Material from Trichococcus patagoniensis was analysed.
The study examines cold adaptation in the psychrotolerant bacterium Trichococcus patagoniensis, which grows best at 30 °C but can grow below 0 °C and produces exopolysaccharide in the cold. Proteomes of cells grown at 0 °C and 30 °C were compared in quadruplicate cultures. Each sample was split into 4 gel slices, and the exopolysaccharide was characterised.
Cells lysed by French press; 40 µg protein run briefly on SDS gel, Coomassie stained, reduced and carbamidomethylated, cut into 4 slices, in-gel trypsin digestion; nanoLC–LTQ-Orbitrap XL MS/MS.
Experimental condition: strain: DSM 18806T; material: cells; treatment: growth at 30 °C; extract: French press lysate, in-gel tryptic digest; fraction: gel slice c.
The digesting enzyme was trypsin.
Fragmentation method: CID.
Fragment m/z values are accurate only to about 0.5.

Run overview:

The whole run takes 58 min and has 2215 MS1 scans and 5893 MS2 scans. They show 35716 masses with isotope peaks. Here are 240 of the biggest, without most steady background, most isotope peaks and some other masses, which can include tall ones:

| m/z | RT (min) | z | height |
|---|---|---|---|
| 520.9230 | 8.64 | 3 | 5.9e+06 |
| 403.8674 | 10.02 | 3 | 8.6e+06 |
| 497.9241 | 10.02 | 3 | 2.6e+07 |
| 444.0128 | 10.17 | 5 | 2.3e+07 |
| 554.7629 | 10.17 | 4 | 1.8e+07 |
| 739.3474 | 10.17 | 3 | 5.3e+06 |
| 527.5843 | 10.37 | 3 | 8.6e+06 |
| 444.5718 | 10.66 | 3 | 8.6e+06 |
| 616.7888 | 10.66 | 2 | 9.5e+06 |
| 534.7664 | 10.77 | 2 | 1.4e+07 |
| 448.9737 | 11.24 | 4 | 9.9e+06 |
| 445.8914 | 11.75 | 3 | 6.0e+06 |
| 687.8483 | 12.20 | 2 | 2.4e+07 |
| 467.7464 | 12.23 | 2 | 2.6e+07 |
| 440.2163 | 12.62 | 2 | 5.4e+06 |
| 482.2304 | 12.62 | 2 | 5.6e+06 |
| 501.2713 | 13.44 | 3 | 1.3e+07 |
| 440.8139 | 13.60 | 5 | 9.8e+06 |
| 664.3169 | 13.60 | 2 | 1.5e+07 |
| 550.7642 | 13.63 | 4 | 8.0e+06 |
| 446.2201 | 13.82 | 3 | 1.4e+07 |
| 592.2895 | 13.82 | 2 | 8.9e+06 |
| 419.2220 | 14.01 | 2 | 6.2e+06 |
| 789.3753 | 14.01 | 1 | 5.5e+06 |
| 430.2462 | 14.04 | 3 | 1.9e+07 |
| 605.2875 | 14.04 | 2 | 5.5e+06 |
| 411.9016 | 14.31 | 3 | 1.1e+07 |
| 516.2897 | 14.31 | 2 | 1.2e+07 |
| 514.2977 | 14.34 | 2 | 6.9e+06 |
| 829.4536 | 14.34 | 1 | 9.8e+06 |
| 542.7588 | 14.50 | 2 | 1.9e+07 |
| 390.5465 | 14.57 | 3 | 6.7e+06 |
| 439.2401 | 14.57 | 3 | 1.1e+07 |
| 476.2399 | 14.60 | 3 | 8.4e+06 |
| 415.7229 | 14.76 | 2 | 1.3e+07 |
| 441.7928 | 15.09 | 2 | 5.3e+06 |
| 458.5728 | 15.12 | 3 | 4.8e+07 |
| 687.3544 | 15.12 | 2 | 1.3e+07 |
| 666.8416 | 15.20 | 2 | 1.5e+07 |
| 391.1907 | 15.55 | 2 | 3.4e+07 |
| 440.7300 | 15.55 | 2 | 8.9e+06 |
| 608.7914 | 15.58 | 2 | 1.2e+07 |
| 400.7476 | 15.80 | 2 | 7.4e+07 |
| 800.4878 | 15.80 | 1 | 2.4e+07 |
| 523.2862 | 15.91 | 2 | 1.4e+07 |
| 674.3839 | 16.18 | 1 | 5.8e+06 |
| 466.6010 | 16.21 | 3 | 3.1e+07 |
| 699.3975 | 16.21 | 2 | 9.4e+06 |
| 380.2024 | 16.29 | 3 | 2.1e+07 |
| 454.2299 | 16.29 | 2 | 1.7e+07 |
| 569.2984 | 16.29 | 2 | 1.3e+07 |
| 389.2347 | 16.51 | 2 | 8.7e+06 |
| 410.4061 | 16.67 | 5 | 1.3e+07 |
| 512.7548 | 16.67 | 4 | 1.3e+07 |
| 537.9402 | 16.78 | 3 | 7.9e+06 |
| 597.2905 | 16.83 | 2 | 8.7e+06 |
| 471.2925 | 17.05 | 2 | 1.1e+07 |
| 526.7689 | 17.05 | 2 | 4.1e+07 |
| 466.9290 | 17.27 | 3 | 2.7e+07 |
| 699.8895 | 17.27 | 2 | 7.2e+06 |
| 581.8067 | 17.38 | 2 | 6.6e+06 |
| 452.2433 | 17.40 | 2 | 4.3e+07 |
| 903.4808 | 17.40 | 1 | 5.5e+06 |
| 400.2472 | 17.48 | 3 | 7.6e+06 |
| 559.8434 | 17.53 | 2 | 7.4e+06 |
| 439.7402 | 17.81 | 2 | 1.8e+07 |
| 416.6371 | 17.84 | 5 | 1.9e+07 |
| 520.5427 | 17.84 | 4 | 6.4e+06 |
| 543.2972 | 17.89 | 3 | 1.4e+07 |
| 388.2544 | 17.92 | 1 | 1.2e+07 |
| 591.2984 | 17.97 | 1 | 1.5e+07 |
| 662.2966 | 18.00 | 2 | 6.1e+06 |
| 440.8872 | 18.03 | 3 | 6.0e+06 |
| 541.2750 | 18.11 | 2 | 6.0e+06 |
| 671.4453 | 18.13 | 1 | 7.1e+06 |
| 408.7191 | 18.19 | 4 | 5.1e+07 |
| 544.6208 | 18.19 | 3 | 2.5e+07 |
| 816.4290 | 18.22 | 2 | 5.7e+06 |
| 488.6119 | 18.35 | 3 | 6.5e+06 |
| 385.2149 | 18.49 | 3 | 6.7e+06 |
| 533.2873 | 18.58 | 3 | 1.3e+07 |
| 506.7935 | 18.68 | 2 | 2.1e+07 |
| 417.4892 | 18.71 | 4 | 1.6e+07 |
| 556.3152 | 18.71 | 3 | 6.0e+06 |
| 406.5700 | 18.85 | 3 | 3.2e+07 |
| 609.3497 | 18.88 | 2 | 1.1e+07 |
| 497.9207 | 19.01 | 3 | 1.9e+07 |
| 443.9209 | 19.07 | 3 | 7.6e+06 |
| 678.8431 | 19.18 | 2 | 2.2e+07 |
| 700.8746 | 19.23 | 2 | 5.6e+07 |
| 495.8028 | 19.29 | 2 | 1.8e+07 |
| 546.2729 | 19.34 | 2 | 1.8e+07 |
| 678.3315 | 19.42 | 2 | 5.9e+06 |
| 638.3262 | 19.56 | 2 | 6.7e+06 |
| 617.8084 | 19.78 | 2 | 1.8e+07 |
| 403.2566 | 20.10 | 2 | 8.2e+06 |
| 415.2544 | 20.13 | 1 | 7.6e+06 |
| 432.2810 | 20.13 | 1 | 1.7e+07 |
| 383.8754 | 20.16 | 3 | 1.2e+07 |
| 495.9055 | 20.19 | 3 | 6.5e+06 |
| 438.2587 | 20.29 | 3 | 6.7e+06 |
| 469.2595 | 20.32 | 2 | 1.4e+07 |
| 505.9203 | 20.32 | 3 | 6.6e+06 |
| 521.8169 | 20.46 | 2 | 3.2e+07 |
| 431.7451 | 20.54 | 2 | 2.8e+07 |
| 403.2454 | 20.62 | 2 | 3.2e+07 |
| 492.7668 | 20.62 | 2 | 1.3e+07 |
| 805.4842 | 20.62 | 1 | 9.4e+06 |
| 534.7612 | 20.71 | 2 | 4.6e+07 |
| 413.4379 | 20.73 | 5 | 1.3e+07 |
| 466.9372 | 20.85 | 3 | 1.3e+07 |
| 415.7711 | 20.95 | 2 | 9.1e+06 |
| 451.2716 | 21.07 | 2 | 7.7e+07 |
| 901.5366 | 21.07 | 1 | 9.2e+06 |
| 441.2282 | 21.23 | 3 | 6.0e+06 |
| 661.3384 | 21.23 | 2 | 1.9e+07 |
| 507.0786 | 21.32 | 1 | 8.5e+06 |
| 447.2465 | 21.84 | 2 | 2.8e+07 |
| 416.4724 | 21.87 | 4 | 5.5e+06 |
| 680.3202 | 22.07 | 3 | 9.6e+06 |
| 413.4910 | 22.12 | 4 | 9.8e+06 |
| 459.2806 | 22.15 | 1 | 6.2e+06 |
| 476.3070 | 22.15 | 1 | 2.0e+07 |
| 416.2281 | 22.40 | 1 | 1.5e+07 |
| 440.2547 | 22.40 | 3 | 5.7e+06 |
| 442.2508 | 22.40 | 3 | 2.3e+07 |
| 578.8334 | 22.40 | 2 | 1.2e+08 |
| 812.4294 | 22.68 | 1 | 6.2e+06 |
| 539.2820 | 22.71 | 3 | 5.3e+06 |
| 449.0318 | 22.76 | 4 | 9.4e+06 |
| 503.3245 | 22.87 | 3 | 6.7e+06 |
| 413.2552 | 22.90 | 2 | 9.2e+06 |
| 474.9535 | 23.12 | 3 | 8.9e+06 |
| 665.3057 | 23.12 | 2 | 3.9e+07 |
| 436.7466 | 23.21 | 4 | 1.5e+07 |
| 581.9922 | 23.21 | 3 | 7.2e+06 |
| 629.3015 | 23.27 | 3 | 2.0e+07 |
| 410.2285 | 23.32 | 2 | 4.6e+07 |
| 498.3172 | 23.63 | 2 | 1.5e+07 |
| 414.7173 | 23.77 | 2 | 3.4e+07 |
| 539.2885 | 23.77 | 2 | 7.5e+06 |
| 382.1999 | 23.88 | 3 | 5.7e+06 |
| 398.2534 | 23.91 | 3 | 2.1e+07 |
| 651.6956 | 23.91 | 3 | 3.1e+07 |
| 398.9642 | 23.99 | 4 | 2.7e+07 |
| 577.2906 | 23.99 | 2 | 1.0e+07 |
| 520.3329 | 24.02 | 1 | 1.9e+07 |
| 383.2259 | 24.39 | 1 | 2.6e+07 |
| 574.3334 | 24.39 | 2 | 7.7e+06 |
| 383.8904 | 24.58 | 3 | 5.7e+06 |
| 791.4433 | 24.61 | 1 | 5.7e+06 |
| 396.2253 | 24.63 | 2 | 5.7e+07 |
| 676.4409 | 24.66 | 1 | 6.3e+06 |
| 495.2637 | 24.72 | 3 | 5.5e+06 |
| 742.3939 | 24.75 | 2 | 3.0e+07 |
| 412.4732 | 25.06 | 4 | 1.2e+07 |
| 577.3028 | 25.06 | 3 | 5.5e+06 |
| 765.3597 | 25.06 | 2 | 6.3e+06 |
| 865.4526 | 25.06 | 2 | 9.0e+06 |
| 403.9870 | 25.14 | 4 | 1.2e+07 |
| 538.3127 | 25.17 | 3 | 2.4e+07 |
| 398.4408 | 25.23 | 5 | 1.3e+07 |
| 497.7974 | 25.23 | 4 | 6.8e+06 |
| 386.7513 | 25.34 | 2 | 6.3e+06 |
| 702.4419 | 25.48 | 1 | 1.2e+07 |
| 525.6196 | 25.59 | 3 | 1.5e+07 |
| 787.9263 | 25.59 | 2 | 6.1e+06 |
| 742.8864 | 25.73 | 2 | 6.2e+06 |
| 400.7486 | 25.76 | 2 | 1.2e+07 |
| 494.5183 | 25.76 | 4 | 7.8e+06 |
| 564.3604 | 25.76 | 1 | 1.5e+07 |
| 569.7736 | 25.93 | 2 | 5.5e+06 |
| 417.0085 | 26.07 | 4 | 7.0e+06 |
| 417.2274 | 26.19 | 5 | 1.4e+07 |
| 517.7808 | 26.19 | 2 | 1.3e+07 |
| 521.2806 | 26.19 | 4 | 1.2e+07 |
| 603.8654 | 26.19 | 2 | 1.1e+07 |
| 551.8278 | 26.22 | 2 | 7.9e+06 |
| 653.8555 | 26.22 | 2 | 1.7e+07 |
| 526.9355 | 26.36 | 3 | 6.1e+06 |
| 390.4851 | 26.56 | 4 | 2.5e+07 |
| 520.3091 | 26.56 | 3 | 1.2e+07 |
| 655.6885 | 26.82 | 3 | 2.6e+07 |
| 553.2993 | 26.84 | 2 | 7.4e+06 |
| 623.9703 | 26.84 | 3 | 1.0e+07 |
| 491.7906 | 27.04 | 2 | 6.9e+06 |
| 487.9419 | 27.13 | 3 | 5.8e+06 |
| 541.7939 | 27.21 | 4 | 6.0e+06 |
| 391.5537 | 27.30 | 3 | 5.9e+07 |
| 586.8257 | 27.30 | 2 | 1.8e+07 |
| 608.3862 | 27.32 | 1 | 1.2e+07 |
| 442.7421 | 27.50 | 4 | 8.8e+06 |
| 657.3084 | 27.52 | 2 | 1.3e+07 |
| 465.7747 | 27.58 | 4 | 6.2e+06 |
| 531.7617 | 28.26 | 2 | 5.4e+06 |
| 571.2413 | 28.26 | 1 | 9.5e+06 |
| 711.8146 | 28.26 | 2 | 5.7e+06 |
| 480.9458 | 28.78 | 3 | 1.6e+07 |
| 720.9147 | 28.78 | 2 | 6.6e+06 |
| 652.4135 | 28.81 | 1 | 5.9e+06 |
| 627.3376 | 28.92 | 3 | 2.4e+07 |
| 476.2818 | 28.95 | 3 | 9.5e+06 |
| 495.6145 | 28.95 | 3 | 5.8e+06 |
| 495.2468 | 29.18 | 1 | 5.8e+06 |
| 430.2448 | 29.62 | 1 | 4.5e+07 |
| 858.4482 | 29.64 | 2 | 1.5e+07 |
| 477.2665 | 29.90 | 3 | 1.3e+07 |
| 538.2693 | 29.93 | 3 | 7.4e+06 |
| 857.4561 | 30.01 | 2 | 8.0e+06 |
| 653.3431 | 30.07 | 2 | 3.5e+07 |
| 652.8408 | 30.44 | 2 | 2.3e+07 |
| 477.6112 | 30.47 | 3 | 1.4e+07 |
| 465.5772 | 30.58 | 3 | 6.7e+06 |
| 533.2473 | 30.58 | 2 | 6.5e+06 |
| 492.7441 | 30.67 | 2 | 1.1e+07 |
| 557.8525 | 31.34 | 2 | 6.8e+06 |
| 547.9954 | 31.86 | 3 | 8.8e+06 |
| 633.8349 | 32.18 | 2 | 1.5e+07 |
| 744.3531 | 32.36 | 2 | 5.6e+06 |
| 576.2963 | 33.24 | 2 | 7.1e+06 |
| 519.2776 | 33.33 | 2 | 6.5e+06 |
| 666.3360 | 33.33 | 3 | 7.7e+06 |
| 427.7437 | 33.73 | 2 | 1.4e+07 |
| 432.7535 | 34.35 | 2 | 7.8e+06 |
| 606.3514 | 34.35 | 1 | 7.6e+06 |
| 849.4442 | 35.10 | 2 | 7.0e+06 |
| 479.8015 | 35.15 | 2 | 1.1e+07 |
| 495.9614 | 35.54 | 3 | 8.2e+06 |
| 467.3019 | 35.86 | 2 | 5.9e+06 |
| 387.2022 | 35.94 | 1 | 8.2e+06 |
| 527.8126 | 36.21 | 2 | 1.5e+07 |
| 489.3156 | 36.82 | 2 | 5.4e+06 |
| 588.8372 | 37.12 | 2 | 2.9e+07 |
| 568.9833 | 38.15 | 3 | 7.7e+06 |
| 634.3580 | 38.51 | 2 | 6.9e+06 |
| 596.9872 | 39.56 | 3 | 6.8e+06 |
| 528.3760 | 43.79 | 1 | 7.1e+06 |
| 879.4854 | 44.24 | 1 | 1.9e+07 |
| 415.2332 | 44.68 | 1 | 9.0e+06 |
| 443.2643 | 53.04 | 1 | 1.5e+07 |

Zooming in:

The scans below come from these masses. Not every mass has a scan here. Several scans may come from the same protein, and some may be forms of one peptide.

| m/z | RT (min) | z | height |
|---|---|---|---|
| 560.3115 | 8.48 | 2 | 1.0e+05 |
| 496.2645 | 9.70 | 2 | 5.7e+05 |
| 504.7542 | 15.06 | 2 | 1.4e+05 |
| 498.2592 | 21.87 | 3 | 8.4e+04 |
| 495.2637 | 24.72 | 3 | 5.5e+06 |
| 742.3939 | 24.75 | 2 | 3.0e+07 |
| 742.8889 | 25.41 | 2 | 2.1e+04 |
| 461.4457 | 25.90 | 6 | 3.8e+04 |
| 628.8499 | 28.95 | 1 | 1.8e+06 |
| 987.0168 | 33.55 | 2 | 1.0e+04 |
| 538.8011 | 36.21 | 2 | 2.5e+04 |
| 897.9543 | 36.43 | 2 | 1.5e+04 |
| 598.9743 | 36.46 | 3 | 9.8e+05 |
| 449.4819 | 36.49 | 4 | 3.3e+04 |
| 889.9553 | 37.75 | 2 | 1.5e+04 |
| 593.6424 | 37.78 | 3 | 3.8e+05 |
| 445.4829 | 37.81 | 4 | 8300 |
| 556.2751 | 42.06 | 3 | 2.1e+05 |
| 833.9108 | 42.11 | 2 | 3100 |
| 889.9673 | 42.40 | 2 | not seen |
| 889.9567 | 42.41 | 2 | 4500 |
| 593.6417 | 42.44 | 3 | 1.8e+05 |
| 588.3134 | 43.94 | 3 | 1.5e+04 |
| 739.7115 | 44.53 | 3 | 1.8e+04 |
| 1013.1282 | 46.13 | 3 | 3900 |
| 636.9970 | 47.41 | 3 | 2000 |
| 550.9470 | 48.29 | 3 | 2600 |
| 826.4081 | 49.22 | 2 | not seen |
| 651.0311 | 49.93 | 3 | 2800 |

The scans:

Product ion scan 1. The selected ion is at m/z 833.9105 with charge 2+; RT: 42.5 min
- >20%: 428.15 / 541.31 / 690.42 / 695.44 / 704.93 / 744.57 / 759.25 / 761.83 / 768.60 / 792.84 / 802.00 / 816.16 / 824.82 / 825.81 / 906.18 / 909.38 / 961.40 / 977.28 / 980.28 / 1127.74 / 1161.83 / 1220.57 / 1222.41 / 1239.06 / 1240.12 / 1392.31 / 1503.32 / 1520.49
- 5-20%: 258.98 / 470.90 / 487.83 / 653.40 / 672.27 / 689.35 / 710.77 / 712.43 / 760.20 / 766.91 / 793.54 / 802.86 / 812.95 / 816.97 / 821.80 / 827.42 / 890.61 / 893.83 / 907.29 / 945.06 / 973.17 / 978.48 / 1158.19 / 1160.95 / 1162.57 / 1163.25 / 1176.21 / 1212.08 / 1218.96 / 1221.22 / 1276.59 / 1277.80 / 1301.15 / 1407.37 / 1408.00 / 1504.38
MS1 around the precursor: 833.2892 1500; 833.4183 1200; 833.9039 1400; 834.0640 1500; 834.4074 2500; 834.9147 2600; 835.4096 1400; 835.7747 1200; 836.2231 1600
Peptide: M[Oxidation]QNGGWAFAM[Oxidation]IPAIK [confident]
Peak annotations: 258.98 b2-NH3 | 428.15 y4 | 541.31 y5 | 672.27 b6-H2O | 759.25 y7 | 760.20 y7 13C | 824.82 prec-H2O^2 | 906.18 y8 | 907.29 y8 13C | 977.28 y9 | 1163.25 y10 | 1220.57 y11 | 1221.22 b11-H2O | 1222.41 b11-NH3 | 1407.37 b13 | 1520.49 b14

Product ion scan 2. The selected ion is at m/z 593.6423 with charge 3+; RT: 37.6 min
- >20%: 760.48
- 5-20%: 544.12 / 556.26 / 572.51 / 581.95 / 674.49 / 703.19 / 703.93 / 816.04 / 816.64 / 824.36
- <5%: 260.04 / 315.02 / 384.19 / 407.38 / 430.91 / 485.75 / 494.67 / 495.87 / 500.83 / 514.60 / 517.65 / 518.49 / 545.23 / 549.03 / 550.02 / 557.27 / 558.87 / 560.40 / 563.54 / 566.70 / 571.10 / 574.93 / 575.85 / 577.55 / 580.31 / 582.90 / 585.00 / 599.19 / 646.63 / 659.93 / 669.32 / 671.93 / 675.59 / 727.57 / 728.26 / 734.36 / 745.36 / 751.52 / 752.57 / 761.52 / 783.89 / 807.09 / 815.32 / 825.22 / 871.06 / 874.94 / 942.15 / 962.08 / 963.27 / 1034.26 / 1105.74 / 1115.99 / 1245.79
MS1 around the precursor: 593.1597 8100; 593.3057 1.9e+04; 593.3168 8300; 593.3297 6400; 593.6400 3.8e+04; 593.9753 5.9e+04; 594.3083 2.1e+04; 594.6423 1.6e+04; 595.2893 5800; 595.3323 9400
Peptide: MQNGGWAFAM[Oxidation]IPAIKK [confident]
Peak annotations: 260.04 b2 | 646.63 y11^2 | 728.26 b7-NH3 | 745.36 b7 | 760.48 y14^2 | 816.04 y15-NH3^2 | 816.64 y7 | 824.36 y15^2

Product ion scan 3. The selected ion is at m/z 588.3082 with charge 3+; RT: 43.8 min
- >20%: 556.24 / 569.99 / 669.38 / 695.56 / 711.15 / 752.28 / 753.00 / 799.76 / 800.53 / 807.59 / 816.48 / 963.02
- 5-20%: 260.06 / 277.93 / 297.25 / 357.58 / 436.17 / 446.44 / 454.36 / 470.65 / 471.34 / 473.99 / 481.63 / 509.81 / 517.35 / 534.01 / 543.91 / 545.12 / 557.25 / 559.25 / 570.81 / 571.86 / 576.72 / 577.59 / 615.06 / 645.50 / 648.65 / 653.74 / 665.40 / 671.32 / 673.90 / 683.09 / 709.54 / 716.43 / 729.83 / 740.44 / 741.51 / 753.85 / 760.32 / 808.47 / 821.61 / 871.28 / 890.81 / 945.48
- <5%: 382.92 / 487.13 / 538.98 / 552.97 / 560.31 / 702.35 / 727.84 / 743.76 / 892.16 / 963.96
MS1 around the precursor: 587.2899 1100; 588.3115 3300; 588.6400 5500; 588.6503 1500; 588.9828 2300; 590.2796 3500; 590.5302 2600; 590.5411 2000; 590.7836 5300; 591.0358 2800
Compared with scan 2, this peptide measures about 16.00 Da lighter. Shared peaks include that scan's b2. Shifted by that mass, divided by the ion's charge: that scan's y7 to 800.53, y14^2 to 752.28, y15^2 to 816.48.
Peptide: MQNGGWAFAMIPAIKK [confident]
Peak annotations: 260.06 b2 | 436.17 y8^2 | 509.81 y9^2 | 556.24 y5 | 557.25 y5 13C | 669.38 y6 | 695.56 y13^2 | 752.28 y14^2 | 799.76 b15-H2O^2 | 800.53 y7 | 816.48 y15^2 | 892.16 b8

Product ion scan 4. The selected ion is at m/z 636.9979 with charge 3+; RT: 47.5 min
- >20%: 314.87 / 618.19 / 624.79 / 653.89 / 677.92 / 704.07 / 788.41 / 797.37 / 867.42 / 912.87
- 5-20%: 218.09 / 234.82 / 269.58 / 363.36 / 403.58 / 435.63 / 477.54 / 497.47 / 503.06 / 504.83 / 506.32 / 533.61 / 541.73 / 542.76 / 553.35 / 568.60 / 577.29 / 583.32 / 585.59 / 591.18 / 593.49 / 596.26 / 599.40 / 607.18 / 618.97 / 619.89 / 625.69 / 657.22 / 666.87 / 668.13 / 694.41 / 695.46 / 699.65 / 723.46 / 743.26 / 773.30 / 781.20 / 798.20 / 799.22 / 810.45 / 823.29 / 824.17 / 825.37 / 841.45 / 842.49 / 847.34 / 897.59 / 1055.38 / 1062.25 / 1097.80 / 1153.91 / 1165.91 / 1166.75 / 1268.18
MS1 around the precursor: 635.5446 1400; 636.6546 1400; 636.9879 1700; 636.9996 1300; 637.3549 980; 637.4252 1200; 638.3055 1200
Peptide: NVTDN[Deamidated]ALLLEAISGYDAK as its M+1 isotope [unlikely] or N[Deamidated]VTDNALLLEAISGYDAK as its M+1 isotope [unlikely]
Peak annotations (top candidate): 218.09 y2 | 477.54 y9^2 | 542.76 b10^2 | 553.35 y5 | 599.40 b6-NH3 | 677.92 b13^2 | 788.41 b15^2 | 797.37 y15^2 | 825.37 b8-NH3 | 842.49 b8 | 897.59 y17^2

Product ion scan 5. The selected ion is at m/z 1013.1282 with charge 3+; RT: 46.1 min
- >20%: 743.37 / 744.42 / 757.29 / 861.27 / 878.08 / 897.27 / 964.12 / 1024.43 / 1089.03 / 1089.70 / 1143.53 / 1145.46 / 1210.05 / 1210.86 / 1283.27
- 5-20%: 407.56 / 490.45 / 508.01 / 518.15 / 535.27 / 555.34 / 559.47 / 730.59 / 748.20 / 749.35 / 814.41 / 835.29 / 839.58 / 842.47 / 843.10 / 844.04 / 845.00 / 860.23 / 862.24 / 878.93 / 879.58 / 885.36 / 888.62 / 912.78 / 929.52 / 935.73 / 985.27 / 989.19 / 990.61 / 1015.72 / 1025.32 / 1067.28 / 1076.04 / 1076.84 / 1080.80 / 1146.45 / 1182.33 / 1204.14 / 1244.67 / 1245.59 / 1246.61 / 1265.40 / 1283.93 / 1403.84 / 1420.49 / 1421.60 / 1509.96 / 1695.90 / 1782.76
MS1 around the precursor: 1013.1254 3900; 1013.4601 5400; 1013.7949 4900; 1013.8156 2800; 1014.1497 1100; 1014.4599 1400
Peptide: TPEYQELYSGDPQWVTESIAGMAHDGR [confident]
Peak annotations: 508.01 y10^2 | 555.34 y5 | 743.37 y7 | 744.42 y7 13C | 748.20 b6 | 814.41 y8 | 861.27 b7 | 862.24 b7 13C | 878.08 y16^2 | 888.62 b15-H2O^2 | 897.27 b15^2 | 935.73 y17^2 | 964.12 y18^2 | 1024.43 b8 | 1025.32 b8 13C | 1089.03 y20^2 | 1143.53 y11 | 1145.46 y21^2 | 1210.05 y22^2 | 1244.67 y12 | 1245.59 y12 13C | 1283.27 b11 | 1403.84 b25^2 | 1420.49 y25^2

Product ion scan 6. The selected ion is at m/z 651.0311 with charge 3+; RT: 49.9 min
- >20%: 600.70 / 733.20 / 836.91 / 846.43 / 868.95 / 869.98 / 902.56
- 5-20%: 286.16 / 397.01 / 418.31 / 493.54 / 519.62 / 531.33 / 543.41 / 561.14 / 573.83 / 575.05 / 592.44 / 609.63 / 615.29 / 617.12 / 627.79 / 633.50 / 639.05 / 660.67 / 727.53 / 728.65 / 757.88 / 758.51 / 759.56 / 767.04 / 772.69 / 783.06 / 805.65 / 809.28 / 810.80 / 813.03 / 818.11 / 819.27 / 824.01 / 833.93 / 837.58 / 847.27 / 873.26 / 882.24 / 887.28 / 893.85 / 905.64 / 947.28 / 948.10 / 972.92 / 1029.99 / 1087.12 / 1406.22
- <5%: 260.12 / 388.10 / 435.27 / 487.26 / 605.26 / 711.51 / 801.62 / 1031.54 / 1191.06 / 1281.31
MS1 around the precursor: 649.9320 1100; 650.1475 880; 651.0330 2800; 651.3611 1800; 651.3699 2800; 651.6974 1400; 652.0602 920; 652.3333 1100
Peptide: TLATGVAGFSVTIDSLSAIK [confident]
Peak annotations: 260.12 y2 | 286.16 b3 | 418.31 y4 | 493.54 b11-H2O^2 | 531.33 y5 | 543.41 b6 | 600.70 b13-H2O^2 | 609.63 b13^2 | 660.67 y13-H2O^2 or y13-NH3^2 | 733.20 y7 | 758.51 b16-H2O^2 | 783.06 y16^2 | 810.80 b17^2 | 818.11 b9 | 819.27 b9 13C | 833.93 y17^2 | 846.43 y8 | 847.27 y8 13C | 868.95 y18^2 | 887.28 b10-H2O | 893.85 b19-H2O^2 | 902.56 b19^2 | 947.28 y9 | 948.10 y9 13C

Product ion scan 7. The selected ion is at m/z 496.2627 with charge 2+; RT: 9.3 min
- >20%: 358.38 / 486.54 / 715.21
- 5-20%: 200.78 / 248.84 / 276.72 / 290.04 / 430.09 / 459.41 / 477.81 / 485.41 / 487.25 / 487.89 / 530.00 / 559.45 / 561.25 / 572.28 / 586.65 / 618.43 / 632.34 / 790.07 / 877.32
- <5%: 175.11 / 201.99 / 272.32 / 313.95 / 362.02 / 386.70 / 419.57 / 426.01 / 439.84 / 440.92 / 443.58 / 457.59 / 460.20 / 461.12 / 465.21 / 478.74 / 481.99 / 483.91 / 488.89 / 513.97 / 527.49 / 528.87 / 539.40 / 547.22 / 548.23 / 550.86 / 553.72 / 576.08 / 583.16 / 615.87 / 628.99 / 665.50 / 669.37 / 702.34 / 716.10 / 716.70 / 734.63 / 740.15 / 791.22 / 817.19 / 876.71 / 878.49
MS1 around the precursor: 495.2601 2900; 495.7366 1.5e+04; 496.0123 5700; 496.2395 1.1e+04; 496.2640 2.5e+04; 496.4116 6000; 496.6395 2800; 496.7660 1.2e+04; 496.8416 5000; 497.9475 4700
Peptide: LYPAKEDR [confident]
Peak annotations: 175.11 y1 | 290.04 y2 | 358.38 y6^2 | 487.25 prec-H2O^2 | 547.22 y4 | 702.34 b6 | 715.21 y6 | 716.10 y6 13C | 817.19 b7

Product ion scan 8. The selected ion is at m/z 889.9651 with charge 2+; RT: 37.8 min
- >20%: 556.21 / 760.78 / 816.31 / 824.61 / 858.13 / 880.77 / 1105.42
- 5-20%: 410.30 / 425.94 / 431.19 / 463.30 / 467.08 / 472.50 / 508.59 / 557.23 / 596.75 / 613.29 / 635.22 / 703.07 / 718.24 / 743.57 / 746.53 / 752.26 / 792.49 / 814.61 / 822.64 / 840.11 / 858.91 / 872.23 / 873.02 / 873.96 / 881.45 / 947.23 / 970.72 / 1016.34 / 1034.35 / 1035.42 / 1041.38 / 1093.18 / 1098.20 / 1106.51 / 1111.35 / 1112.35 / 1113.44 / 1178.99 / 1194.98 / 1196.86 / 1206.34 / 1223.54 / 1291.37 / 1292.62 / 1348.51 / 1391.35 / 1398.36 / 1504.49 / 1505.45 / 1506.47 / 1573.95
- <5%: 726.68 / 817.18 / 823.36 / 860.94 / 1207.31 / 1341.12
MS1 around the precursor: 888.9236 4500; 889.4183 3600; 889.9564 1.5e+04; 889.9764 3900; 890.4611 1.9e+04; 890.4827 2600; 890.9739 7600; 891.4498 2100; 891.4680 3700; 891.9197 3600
The same neutral mass as scan 2, at another charge and at about the same time. Shared peaks include that scan's y7, y14^2 and y15^2.
Peptide: MQNGGWAFAM[Oxidation]IPAIKK [confident]
Peak annotations: 431.19 b4 | 556.21 y5 | 557.23 y5 13C | 703.07 y13^2 | 760.78 y14^2 | 816.31 y7 | 817.18 y7 13C | 824.61 y15^2 | 880.77 prec-H2O^2 | 1016.34 y9-H2O | 1034.35 y9 | 1093.18 b10-NH3 | 1105.42 y10 | 1106.51 y10 13C | 1206.34 b11-NH3 | 1207.31 b11-NH3 13C | 1223.54 b11 | 1291.37 y11 | 1348.51 y12 | 1391.35 b13 | 1504.49 b14

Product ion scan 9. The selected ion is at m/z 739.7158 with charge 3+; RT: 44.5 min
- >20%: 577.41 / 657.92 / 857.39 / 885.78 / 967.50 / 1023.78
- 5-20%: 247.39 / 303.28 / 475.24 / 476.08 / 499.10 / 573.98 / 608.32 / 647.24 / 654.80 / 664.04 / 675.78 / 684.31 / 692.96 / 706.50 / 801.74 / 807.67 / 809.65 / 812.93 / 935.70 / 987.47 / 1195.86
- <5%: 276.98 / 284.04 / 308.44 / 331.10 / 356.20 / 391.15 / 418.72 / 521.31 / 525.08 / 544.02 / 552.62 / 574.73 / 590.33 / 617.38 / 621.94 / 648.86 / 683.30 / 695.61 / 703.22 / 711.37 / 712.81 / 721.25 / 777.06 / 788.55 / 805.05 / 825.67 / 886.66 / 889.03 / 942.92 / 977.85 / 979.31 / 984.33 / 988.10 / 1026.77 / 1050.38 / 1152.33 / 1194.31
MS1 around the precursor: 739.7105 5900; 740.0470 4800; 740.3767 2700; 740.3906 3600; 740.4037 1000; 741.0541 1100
Peptide: VALYGVDFLM[Oxidation]QDKLNEFAK [probable]
Peak annotations: 476.08 y4-H2O or a5 | 590.33 y5-H2O | 608.32 y5 | 675.78 b12-H2O^2 | 721.25 y6 | 857.39 y14^2 | 885.78 y15^2 | 967.50 y16^2 | 1023.78 y17^2

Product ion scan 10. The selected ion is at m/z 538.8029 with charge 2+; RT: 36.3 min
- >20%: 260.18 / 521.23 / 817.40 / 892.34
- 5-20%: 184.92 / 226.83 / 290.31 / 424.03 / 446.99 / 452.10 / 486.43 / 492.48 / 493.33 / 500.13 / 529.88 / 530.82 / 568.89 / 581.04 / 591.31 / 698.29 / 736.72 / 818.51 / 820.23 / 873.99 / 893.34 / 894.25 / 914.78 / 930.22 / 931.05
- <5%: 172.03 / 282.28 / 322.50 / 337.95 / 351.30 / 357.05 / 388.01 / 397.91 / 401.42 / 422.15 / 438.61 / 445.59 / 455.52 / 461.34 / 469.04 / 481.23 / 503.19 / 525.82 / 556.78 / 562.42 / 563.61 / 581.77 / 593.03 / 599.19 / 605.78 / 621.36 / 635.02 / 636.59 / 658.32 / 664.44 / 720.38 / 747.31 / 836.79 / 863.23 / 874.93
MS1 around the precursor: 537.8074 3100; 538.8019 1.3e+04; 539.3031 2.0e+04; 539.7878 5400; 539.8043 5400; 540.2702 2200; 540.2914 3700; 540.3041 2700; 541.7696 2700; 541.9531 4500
Peptide: not identified

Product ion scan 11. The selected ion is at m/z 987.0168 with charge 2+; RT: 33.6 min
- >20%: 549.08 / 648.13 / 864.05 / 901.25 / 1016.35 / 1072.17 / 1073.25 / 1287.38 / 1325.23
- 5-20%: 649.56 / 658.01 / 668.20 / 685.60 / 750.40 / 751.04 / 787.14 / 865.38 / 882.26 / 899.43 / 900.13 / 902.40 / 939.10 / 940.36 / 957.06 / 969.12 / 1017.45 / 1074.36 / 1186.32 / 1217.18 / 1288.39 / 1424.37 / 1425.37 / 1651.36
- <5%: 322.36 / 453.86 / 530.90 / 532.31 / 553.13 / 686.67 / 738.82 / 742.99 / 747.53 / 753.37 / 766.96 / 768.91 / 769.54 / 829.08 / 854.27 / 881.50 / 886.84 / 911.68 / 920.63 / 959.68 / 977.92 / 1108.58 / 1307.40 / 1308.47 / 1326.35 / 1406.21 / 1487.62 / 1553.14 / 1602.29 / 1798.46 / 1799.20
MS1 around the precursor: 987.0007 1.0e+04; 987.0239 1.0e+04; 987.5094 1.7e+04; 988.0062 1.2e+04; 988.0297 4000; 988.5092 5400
Peptide: EAAVDSITLGDPGVVQVM[Oxidation]R [probable]
Peak annotations: 530.90 y4-H2O | 549.08 y4 | 648.13 y5 | 658.01 a7 | 668.20 b7-H2O | 768.91 b8-H2O | 787.14 b8 | 882.26 b9-H2O | 886.84 y17^2 | 900.13 b9 | 901.25 y8 | 902.40 y8 13C | 939.10 b10-H2O | 957.06 b10 | 977.92 prec-H2O^2 | 1016.35 y9 | 1017.45 y9 13C | 1072.17 b11 | 1073.25 y10 | 1074.36 y10 13C | 1186.32 y11 | 1287.38 y12 | 1288.39 y12 13C | 1307.40 b14-H2O | 1325.23 b14 | 1326.35 b14 13C | 1424.37 b15 | 1425.37 b15 13C | 1487.62 y14 | 1651.36 b17 | 1798.46 b18

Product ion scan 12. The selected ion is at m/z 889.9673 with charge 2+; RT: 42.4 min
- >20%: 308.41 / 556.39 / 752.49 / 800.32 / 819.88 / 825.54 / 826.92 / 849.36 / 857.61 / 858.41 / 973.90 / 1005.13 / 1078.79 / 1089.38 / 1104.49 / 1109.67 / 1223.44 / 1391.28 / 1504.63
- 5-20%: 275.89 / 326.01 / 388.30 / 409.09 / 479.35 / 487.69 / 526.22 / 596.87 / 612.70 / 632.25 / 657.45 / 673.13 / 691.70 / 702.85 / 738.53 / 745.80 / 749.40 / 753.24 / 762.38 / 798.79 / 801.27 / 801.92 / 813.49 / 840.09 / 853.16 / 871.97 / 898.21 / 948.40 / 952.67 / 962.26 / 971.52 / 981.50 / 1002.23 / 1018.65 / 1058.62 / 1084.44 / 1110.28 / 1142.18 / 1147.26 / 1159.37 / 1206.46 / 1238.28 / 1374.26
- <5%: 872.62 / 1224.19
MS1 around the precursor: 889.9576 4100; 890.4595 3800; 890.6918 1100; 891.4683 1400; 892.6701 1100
Same precursor as scan 8, but 5 min later. A modification may sit on another residue here, which would move the fragments between the two sites. The peaks in common include that scan's b11, b13, b14 and y5.
Peptide: M[Oxidation]QNGGWAFAMIPAIKK [probable]
Peak annotations: 275.89 b2 | 388.30 y3 | 556.39 y5 | 673.13 b6-NH3 | 752.49 y14^2 | 800.32 y7 | 801.27 y7 13C | 962.26 b9-NH3 | 1018.65 y9 | 1089.38 y10 | 1110.28 b10 | 1206.46 b11-NH3 | 1223.44 b11 | 1391.28 b13 | 1504.63 b14

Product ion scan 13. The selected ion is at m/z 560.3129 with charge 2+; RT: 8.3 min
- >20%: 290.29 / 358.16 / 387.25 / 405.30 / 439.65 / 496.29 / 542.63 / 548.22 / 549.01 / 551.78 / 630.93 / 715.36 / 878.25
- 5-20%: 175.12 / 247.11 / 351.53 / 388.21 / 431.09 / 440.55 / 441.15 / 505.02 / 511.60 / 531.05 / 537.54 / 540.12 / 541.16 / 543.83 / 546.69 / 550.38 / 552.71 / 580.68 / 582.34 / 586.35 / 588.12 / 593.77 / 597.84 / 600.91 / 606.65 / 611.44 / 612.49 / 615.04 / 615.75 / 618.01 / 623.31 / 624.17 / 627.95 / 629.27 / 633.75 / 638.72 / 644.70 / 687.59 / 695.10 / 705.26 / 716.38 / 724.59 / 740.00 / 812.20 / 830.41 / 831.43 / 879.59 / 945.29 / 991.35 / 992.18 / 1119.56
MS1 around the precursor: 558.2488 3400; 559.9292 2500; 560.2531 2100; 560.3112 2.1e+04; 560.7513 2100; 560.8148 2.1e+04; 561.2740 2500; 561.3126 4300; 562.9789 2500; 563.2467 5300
Compared with scan 7, the neutral mass is about 128.10 Da heavier. The peaks in common include that scan's y1, y2, y6 and y6^2. Moved by the same mass: scan 7's b6 to 830.41 (b7 here).
Peptide: KLYPAKEDR [confident]
Peak annotations: 175.12 y1 | 290.29 y2 | 358.16 y6^2 | 387.25 b3-H2O | 405.30 b3 | 439.65 y7^2 | 496.29 y8^2 | 551.78 prec-H2O^2 | 715.36 y6 | 716.38 y6 13C | 830.41 b7 | 878.25 y7 | 991.35 y8 | 992.18 y8 13C

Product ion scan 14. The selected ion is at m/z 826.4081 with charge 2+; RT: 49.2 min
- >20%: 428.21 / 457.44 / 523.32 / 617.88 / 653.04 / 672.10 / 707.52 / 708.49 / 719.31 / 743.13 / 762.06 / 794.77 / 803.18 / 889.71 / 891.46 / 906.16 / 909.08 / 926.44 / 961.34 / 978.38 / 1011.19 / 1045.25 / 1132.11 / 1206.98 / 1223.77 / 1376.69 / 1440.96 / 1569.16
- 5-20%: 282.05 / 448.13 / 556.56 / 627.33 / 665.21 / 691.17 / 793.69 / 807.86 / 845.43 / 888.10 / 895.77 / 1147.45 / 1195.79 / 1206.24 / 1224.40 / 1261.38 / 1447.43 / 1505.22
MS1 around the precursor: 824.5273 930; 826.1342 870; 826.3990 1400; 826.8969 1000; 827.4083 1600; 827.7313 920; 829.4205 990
Peptide: M[Oxidation]QN[Deamidated]GGWAFAMIPAIK [probable]
Peak annotations: 428.21 y4 | 448.13 b4 | 523.32 y5-H2O | 672.10 y6 | 691.17 b6 | 743.13 y7 | 762.06 b7 | 909.08 b8 | 961.34 y9 | 1147.45 y10 | 1206.24 b11-H2O | 1224.40 b11 | 1261.38 y12 | 1376.69 y13

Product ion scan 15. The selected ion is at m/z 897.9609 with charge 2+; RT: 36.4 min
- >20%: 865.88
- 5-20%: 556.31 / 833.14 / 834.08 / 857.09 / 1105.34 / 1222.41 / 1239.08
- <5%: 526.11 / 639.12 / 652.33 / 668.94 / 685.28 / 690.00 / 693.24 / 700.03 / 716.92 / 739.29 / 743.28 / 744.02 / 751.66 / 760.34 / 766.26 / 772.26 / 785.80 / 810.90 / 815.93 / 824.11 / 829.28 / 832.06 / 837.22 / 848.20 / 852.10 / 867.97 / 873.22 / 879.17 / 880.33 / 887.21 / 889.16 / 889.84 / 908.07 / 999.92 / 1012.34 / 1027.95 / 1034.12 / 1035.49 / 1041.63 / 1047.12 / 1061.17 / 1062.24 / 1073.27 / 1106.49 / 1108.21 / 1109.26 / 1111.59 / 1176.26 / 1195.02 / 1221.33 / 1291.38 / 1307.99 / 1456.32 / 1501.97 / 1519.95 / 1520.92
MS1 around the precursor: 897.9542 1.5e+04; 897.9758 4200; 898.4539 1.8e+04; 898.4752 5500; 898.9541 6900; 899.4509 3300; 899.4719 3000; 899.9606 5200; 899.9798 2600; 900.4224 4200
Compared with scan 12, the neutral mass is about 15.99 Da heavier. Shared peaks include scan 12's y5. Shifted by that mass, divided by the ion's charge: that scan's b11 to 1239.08, y10 to 1105.34, y14^2 to 760.34.
Peptide: M[Oxidation]QNGGWAFAM[Oxidation]IPAIKK [confident]
Peak annotations: 556.31 y5 | 690.00 b6 | 744.02 b7-NH3 | 760.34 y14^2 | 887.21 y8 | 908.07 b8 | 1034.12 y9 | 1105.34 y10 | 1106.49 y10 13C | 1109.26 b10-NH3 | 1221.33 b11-H2O | 1222.41 b11-NH3 | 1239.08 b11 | 1291.38 y11

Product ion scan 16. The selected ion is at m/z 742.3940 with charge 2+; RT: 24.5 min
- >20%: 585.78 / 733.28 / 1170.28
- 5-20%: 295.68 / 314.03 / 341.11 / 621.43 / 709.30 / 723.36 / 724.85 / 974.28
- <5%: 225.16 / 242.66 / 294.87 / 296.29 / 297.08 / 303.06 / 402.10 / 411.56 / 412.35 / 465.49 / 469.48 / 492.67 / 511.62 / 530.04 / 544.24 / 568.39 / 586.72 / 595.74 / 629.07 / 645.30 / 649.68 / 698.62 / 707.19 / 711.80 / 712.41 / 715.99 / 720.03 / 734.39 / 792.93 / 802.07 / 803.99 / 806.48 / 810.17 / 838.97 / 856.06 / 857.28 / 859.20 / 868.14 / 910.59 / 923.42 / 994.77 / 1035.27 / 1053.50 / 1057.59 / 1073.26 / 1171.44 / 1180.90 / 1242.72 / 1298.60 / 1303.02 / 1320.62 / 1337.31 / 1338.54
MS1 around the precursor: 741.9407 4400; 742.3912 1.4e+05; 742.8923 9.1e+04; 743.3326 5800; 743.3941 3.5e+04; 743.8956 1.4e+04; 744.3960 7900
Peptide: ANGAPVDDVTIQGVK [confident]
Peak annotations: 303.06 y3 | 314.03 b4 | 544.24 y5 | 585.78 y11^2 | 649.68 y13^2 | 733.28 prec-H2O^2 | 838.97 b9 | 859.20 y8 | 974.28 y9 | 1035.27 b11-H2O | 1073.26 y10 | 1170.28 y11 | 1171.44 y11 13C | 1337.31 b14

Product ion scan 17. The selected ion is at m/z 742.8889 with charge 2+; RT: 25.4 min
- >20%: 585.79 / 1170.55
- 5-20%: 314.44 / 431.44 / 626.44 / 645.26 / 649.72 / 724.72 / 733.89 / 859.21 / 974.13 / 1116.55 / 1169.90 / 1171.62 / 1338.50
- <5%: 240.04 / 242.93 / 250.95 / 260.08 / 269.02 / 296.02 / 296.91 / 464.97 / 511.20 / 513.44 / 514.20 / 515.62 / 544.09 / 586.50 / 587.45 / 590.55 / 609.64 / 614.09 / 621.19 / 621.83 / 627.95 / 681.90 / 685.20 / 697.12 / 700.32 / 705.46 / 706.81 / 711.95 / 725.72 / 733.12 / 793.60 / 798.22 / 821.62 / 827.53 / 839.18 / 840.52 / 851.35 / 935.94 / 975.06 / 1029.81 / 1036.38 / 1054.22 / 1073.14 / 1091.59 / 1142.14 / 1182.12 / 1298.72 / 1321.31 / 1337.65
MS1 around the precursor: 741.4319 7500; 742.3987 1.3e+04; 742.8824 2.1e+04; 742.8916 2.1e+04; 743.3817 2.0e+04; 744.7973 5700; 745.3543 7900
Relative to scan 16, this peptide measures about 0.99 Da heavier. Shared peaks include scan 16's y8, y9, y11, y11^2 and y13^2.
Peptide: AN[Deamidated]GAPVDDVTIQGVK [probable]
Peak annotations: 296.91 b4-H2O | 585.79 y11^2 | 621.19 y12^2 | 645.26 y6 | 649.72 y13^2 | 733.89 prec-H2O^2 | 859.21 y8 | 974.13 y9 | 975.06 y9 13C | 1036.38 b11-H2O | 1170.55 y11 | 1171.62 y11 13C | 1298.72 y13 | 1338.50 b14

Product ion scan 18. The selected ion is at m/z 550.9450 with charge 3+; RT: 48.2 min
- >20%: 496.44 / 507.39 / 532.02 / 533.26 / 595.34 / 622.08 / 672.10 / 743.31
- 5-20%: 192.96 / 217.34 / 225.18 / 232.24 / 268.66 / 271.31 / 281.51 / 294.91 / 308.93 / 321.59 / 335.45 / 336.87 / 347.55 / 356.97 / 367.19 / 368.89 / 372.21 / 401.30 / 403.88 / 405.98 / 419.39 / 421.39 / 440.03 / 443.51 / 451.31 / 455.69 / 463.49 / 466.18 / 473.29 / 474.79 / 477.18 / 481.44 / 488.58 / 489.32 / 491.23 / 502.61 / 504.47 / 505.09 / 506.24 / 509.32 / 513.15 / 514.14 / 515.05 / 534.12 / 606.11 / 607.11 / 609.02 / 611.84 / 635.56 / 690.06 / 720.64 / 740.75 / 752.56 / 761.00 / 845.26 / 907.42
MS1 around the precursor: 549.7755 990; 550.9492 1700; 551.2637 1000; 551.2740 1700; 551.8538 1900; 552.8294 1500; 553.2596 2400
Peptide: M[Oxidation]QNGGWAFAMIPAIK [probable]
Peak annotations: 271.31 y5^2 | 372.21 y7^2 or b7-H2O^2 | 672.10 y6 or b6-H2O | 690.06 b6 | 743.31 y7 | 761.00 b7

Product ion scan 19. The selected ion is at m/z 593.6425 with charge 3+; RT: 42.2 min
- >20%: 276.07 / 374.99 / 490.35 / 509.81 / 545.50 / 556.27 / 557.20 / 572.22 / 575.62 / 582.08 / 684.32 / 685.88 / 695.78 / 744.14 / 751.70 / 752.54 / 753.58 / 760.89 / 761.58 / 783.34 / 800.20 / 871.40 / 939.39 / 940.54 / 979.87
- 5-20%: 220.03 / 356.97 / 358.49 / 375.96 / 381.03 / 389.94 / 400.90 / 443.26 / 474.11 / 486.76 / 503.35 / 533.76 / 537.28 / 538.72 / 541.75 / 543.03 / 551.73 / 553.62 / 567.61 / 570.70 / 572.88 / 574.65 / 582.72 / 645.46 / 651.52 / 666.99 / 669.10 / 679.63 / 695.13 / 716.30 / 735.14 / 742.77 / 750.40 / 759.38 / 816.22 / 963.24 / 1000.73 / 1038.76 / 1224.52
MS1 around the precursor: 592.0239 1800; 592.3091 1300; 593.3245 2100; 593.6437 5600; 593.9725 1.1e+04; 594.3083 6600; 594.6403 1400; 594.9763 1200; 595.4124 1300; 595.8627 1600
The same neutral mass as scan 12, in a different charge state and at about the same time. Recurring here: scan 12's b2, y5 and y7.
Peptide: M[Oxidation]QNGGWAFAMIPAIKK [confident]
Peak annotations: 276.07 b2 | 389.94 b3 | 400.90 y7^2 | 490.35 b9^2 | 509.81 y9^2 | 545.50 y10^2 | 556.27 y5 | 557.20 y5 13C | 666.99 y12^2 | 800.20 y7 | 871.40 y8

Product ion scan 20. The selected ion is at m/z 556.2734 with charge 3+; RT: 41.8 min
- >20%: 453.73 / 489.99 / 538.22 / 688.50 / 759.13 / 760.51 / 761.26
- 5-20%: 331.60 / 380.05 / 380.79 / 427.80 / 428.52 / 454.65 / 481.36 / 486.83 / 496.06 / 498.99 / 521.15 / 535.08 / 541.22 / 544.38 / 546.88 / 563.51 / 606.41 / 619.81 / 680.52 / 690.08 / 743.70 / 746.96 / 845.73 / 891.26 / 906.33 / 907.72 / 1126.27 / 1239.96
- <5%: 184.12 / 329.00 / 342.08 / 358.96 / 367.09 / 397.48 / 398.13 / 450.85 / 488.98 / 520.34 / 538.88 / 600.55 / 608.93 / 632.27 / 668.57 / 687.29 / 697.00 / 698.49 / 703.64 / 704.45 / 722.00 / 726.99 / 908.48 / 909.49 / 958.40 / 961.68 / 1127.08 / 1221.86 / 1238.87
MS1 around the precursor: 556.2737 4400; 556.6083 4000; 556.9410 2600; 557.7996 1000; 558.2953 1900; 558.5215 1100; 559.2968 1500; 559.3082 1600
The same neutral mass as scan 1, in a different charge state. The peaks in common include scan 1's y5, y7 and y8.
Peptide: M[Oxidation]QNGGWAFAM[Oxidation]IPAIK [confident]
Peak annotations: 380.05 y7^2 | 453.73 y8^2 | 489.99 b9^2 | 541.22 y5 | 563.51 b10^2 | 688.50 y6 | 690.08 b6 | 759.13 y7 | 760.51 y14^2 | 906.33 y8 | 1126.27 b10 | 1127.08 b10 13C

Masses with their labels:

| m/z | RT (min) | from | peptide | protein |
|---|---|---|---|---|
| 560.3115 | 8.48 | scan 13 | KLYPAKEDR | PTS system IID component (Man family) (A0A2T5IL09) |
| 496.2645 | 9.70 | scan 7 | LYPAKEDR | PTS system IID component (Man family) (A0A2T5IL09) |
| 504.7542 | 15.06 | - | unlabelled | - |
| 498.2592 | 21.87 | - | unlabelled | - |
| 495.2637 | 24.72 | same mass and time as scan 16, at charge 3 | ANGAPVDDVTIQGVK | PTS system IID component (Man family) (A0A2T5IL09) |
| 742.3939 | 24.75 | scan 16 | ANGAPVDDVTIQGVK | PTS system IID component (Man family) (A0A2T5IL09) |
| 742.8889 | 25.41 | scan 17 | AN[Deamidated]GAPVDDVTIQGVK | PTS system IID component (Man family) (A0A2T5IL09) |
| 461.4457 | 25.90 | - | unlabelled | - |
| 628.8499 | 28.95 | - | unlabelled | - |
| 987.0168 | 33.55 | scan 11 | EAAVDSITLGDPGVVQVM[Oxidation]R | Collagenase-like PrtC family protease (A0A2T5IPL4) |
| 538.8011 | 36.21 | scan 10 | unlabelled | - |
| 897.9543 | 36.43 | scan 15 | M[Oxidation]QNGGWAFAM[Oxidation]IPAIKK | PTS system IID component (Man family) (A0A2T5IL09) |
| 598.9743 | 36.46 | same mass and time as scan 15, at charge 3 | M[Oxidation]QNGGWAFAM[Oxidation]IPAIKK | PTS system IID component (Man family) (A0A2T5IL09) |
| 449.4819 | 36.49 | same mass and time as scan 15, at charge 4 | M[Oxidation]QNGGWAFAM[Oxidation]IPAIKK | PTS system IID component (Man family) (A0A2T5IL09) |
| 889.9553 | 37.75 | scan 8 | MQNGGWAFAM[Oxidation]IPAIKK | PTS system IID component (Man family) (A0A2T5IL09) |
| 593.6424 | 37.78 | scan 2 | MQNGGWAFAM[Oxidation]IPAIKK | PTS system IID component (Man family) (A0A2T5IL09) |
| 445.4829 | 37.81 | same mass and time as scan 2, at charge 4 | MQNGGWAFAM[Oxidation]IPAIKK | PTS system IID component (Man family) (A0A2T5IL09) |
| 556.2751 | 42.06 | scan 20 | M[Oxidation]QNGGWAFAM[Oxidation]IPAIK | PTS system IID component (Man family) (A0A2T5IL09) |
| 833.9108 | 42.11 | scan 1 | M[Oxidation]QNGGWAFAM[Oxidation]IPAIK | PTS system IID component (Man family) (A0A2T5IL09) |
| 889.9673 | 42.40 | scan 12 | M[Oxidation]QNGGWAFAMIPAIKK | PTS system IID component (Man family) (A0A2T5IL09) |
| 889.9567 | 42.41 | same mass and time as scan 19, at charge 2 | M[Oxidation]QNGGWAFAMIPAIKK | PTS system IID component (Man family) (A0A2T5IL09) |
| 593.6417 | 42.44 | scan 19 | M[Oxidation]QNGGWAFAMIPAIKK | PTS system IID component (Man family) (A0A2T5IL09) |
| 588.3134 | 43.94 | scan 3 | MQNGGWAFAMIPAIKK | PTS system IID component (Man family) (A0A2T5IL09) |
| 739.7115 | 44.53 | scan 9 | VALYGVDFLM[Oxidation]QDKLNEFAK | Formate acetyltransferase (A0A2T5IKY9) |
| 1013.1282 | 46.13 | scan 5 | TPEYQELYSGDPQWVTESIAGMAHDGR | Formate acetyltransferase (A0A2T5IKY9) |
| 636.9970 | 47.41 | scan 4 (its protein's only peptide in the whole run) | NVTDN[Deamidated]ALLLEAISGYDAK as its M+1 isotope (only a guess) | gatA, if the peptide is right (rests on one peptide) |
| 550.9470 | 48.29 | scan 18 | M[Oxidation]QNGGWAFAMIPAIK | PTS system IID component (Man family) (A0A2T5IL09) |
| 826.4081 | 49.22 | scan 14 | M[Oxidation]QN[Deamidated]GGWAFAMIPAIK | PTS system IID component (Man family) (A0A2T5IL09) |
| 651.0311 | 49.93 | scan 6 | TLATGVAGFSVTIDSLSAIK | Formate acetyltransferase (A0A2T5IKY9) |

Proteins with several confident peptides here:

- Scans 1, 2, 3, 7, 8, 12, 13, 14, 15, 16, 17, 18, 19 and 20: 5 peptides of PTS system IID component (Man family) (C8U37_10883, A0A2T5IL09). These scans cover residues 36-59 and 92-106 of its 308 residues.
- Scans 5, 6 and 9: 3 peptides of Formate acetyltransferase (C8U37_10827, A0A2T5IKY9). These scans cover residues 177-195, 309-335 and 509-528 of its 742 residues.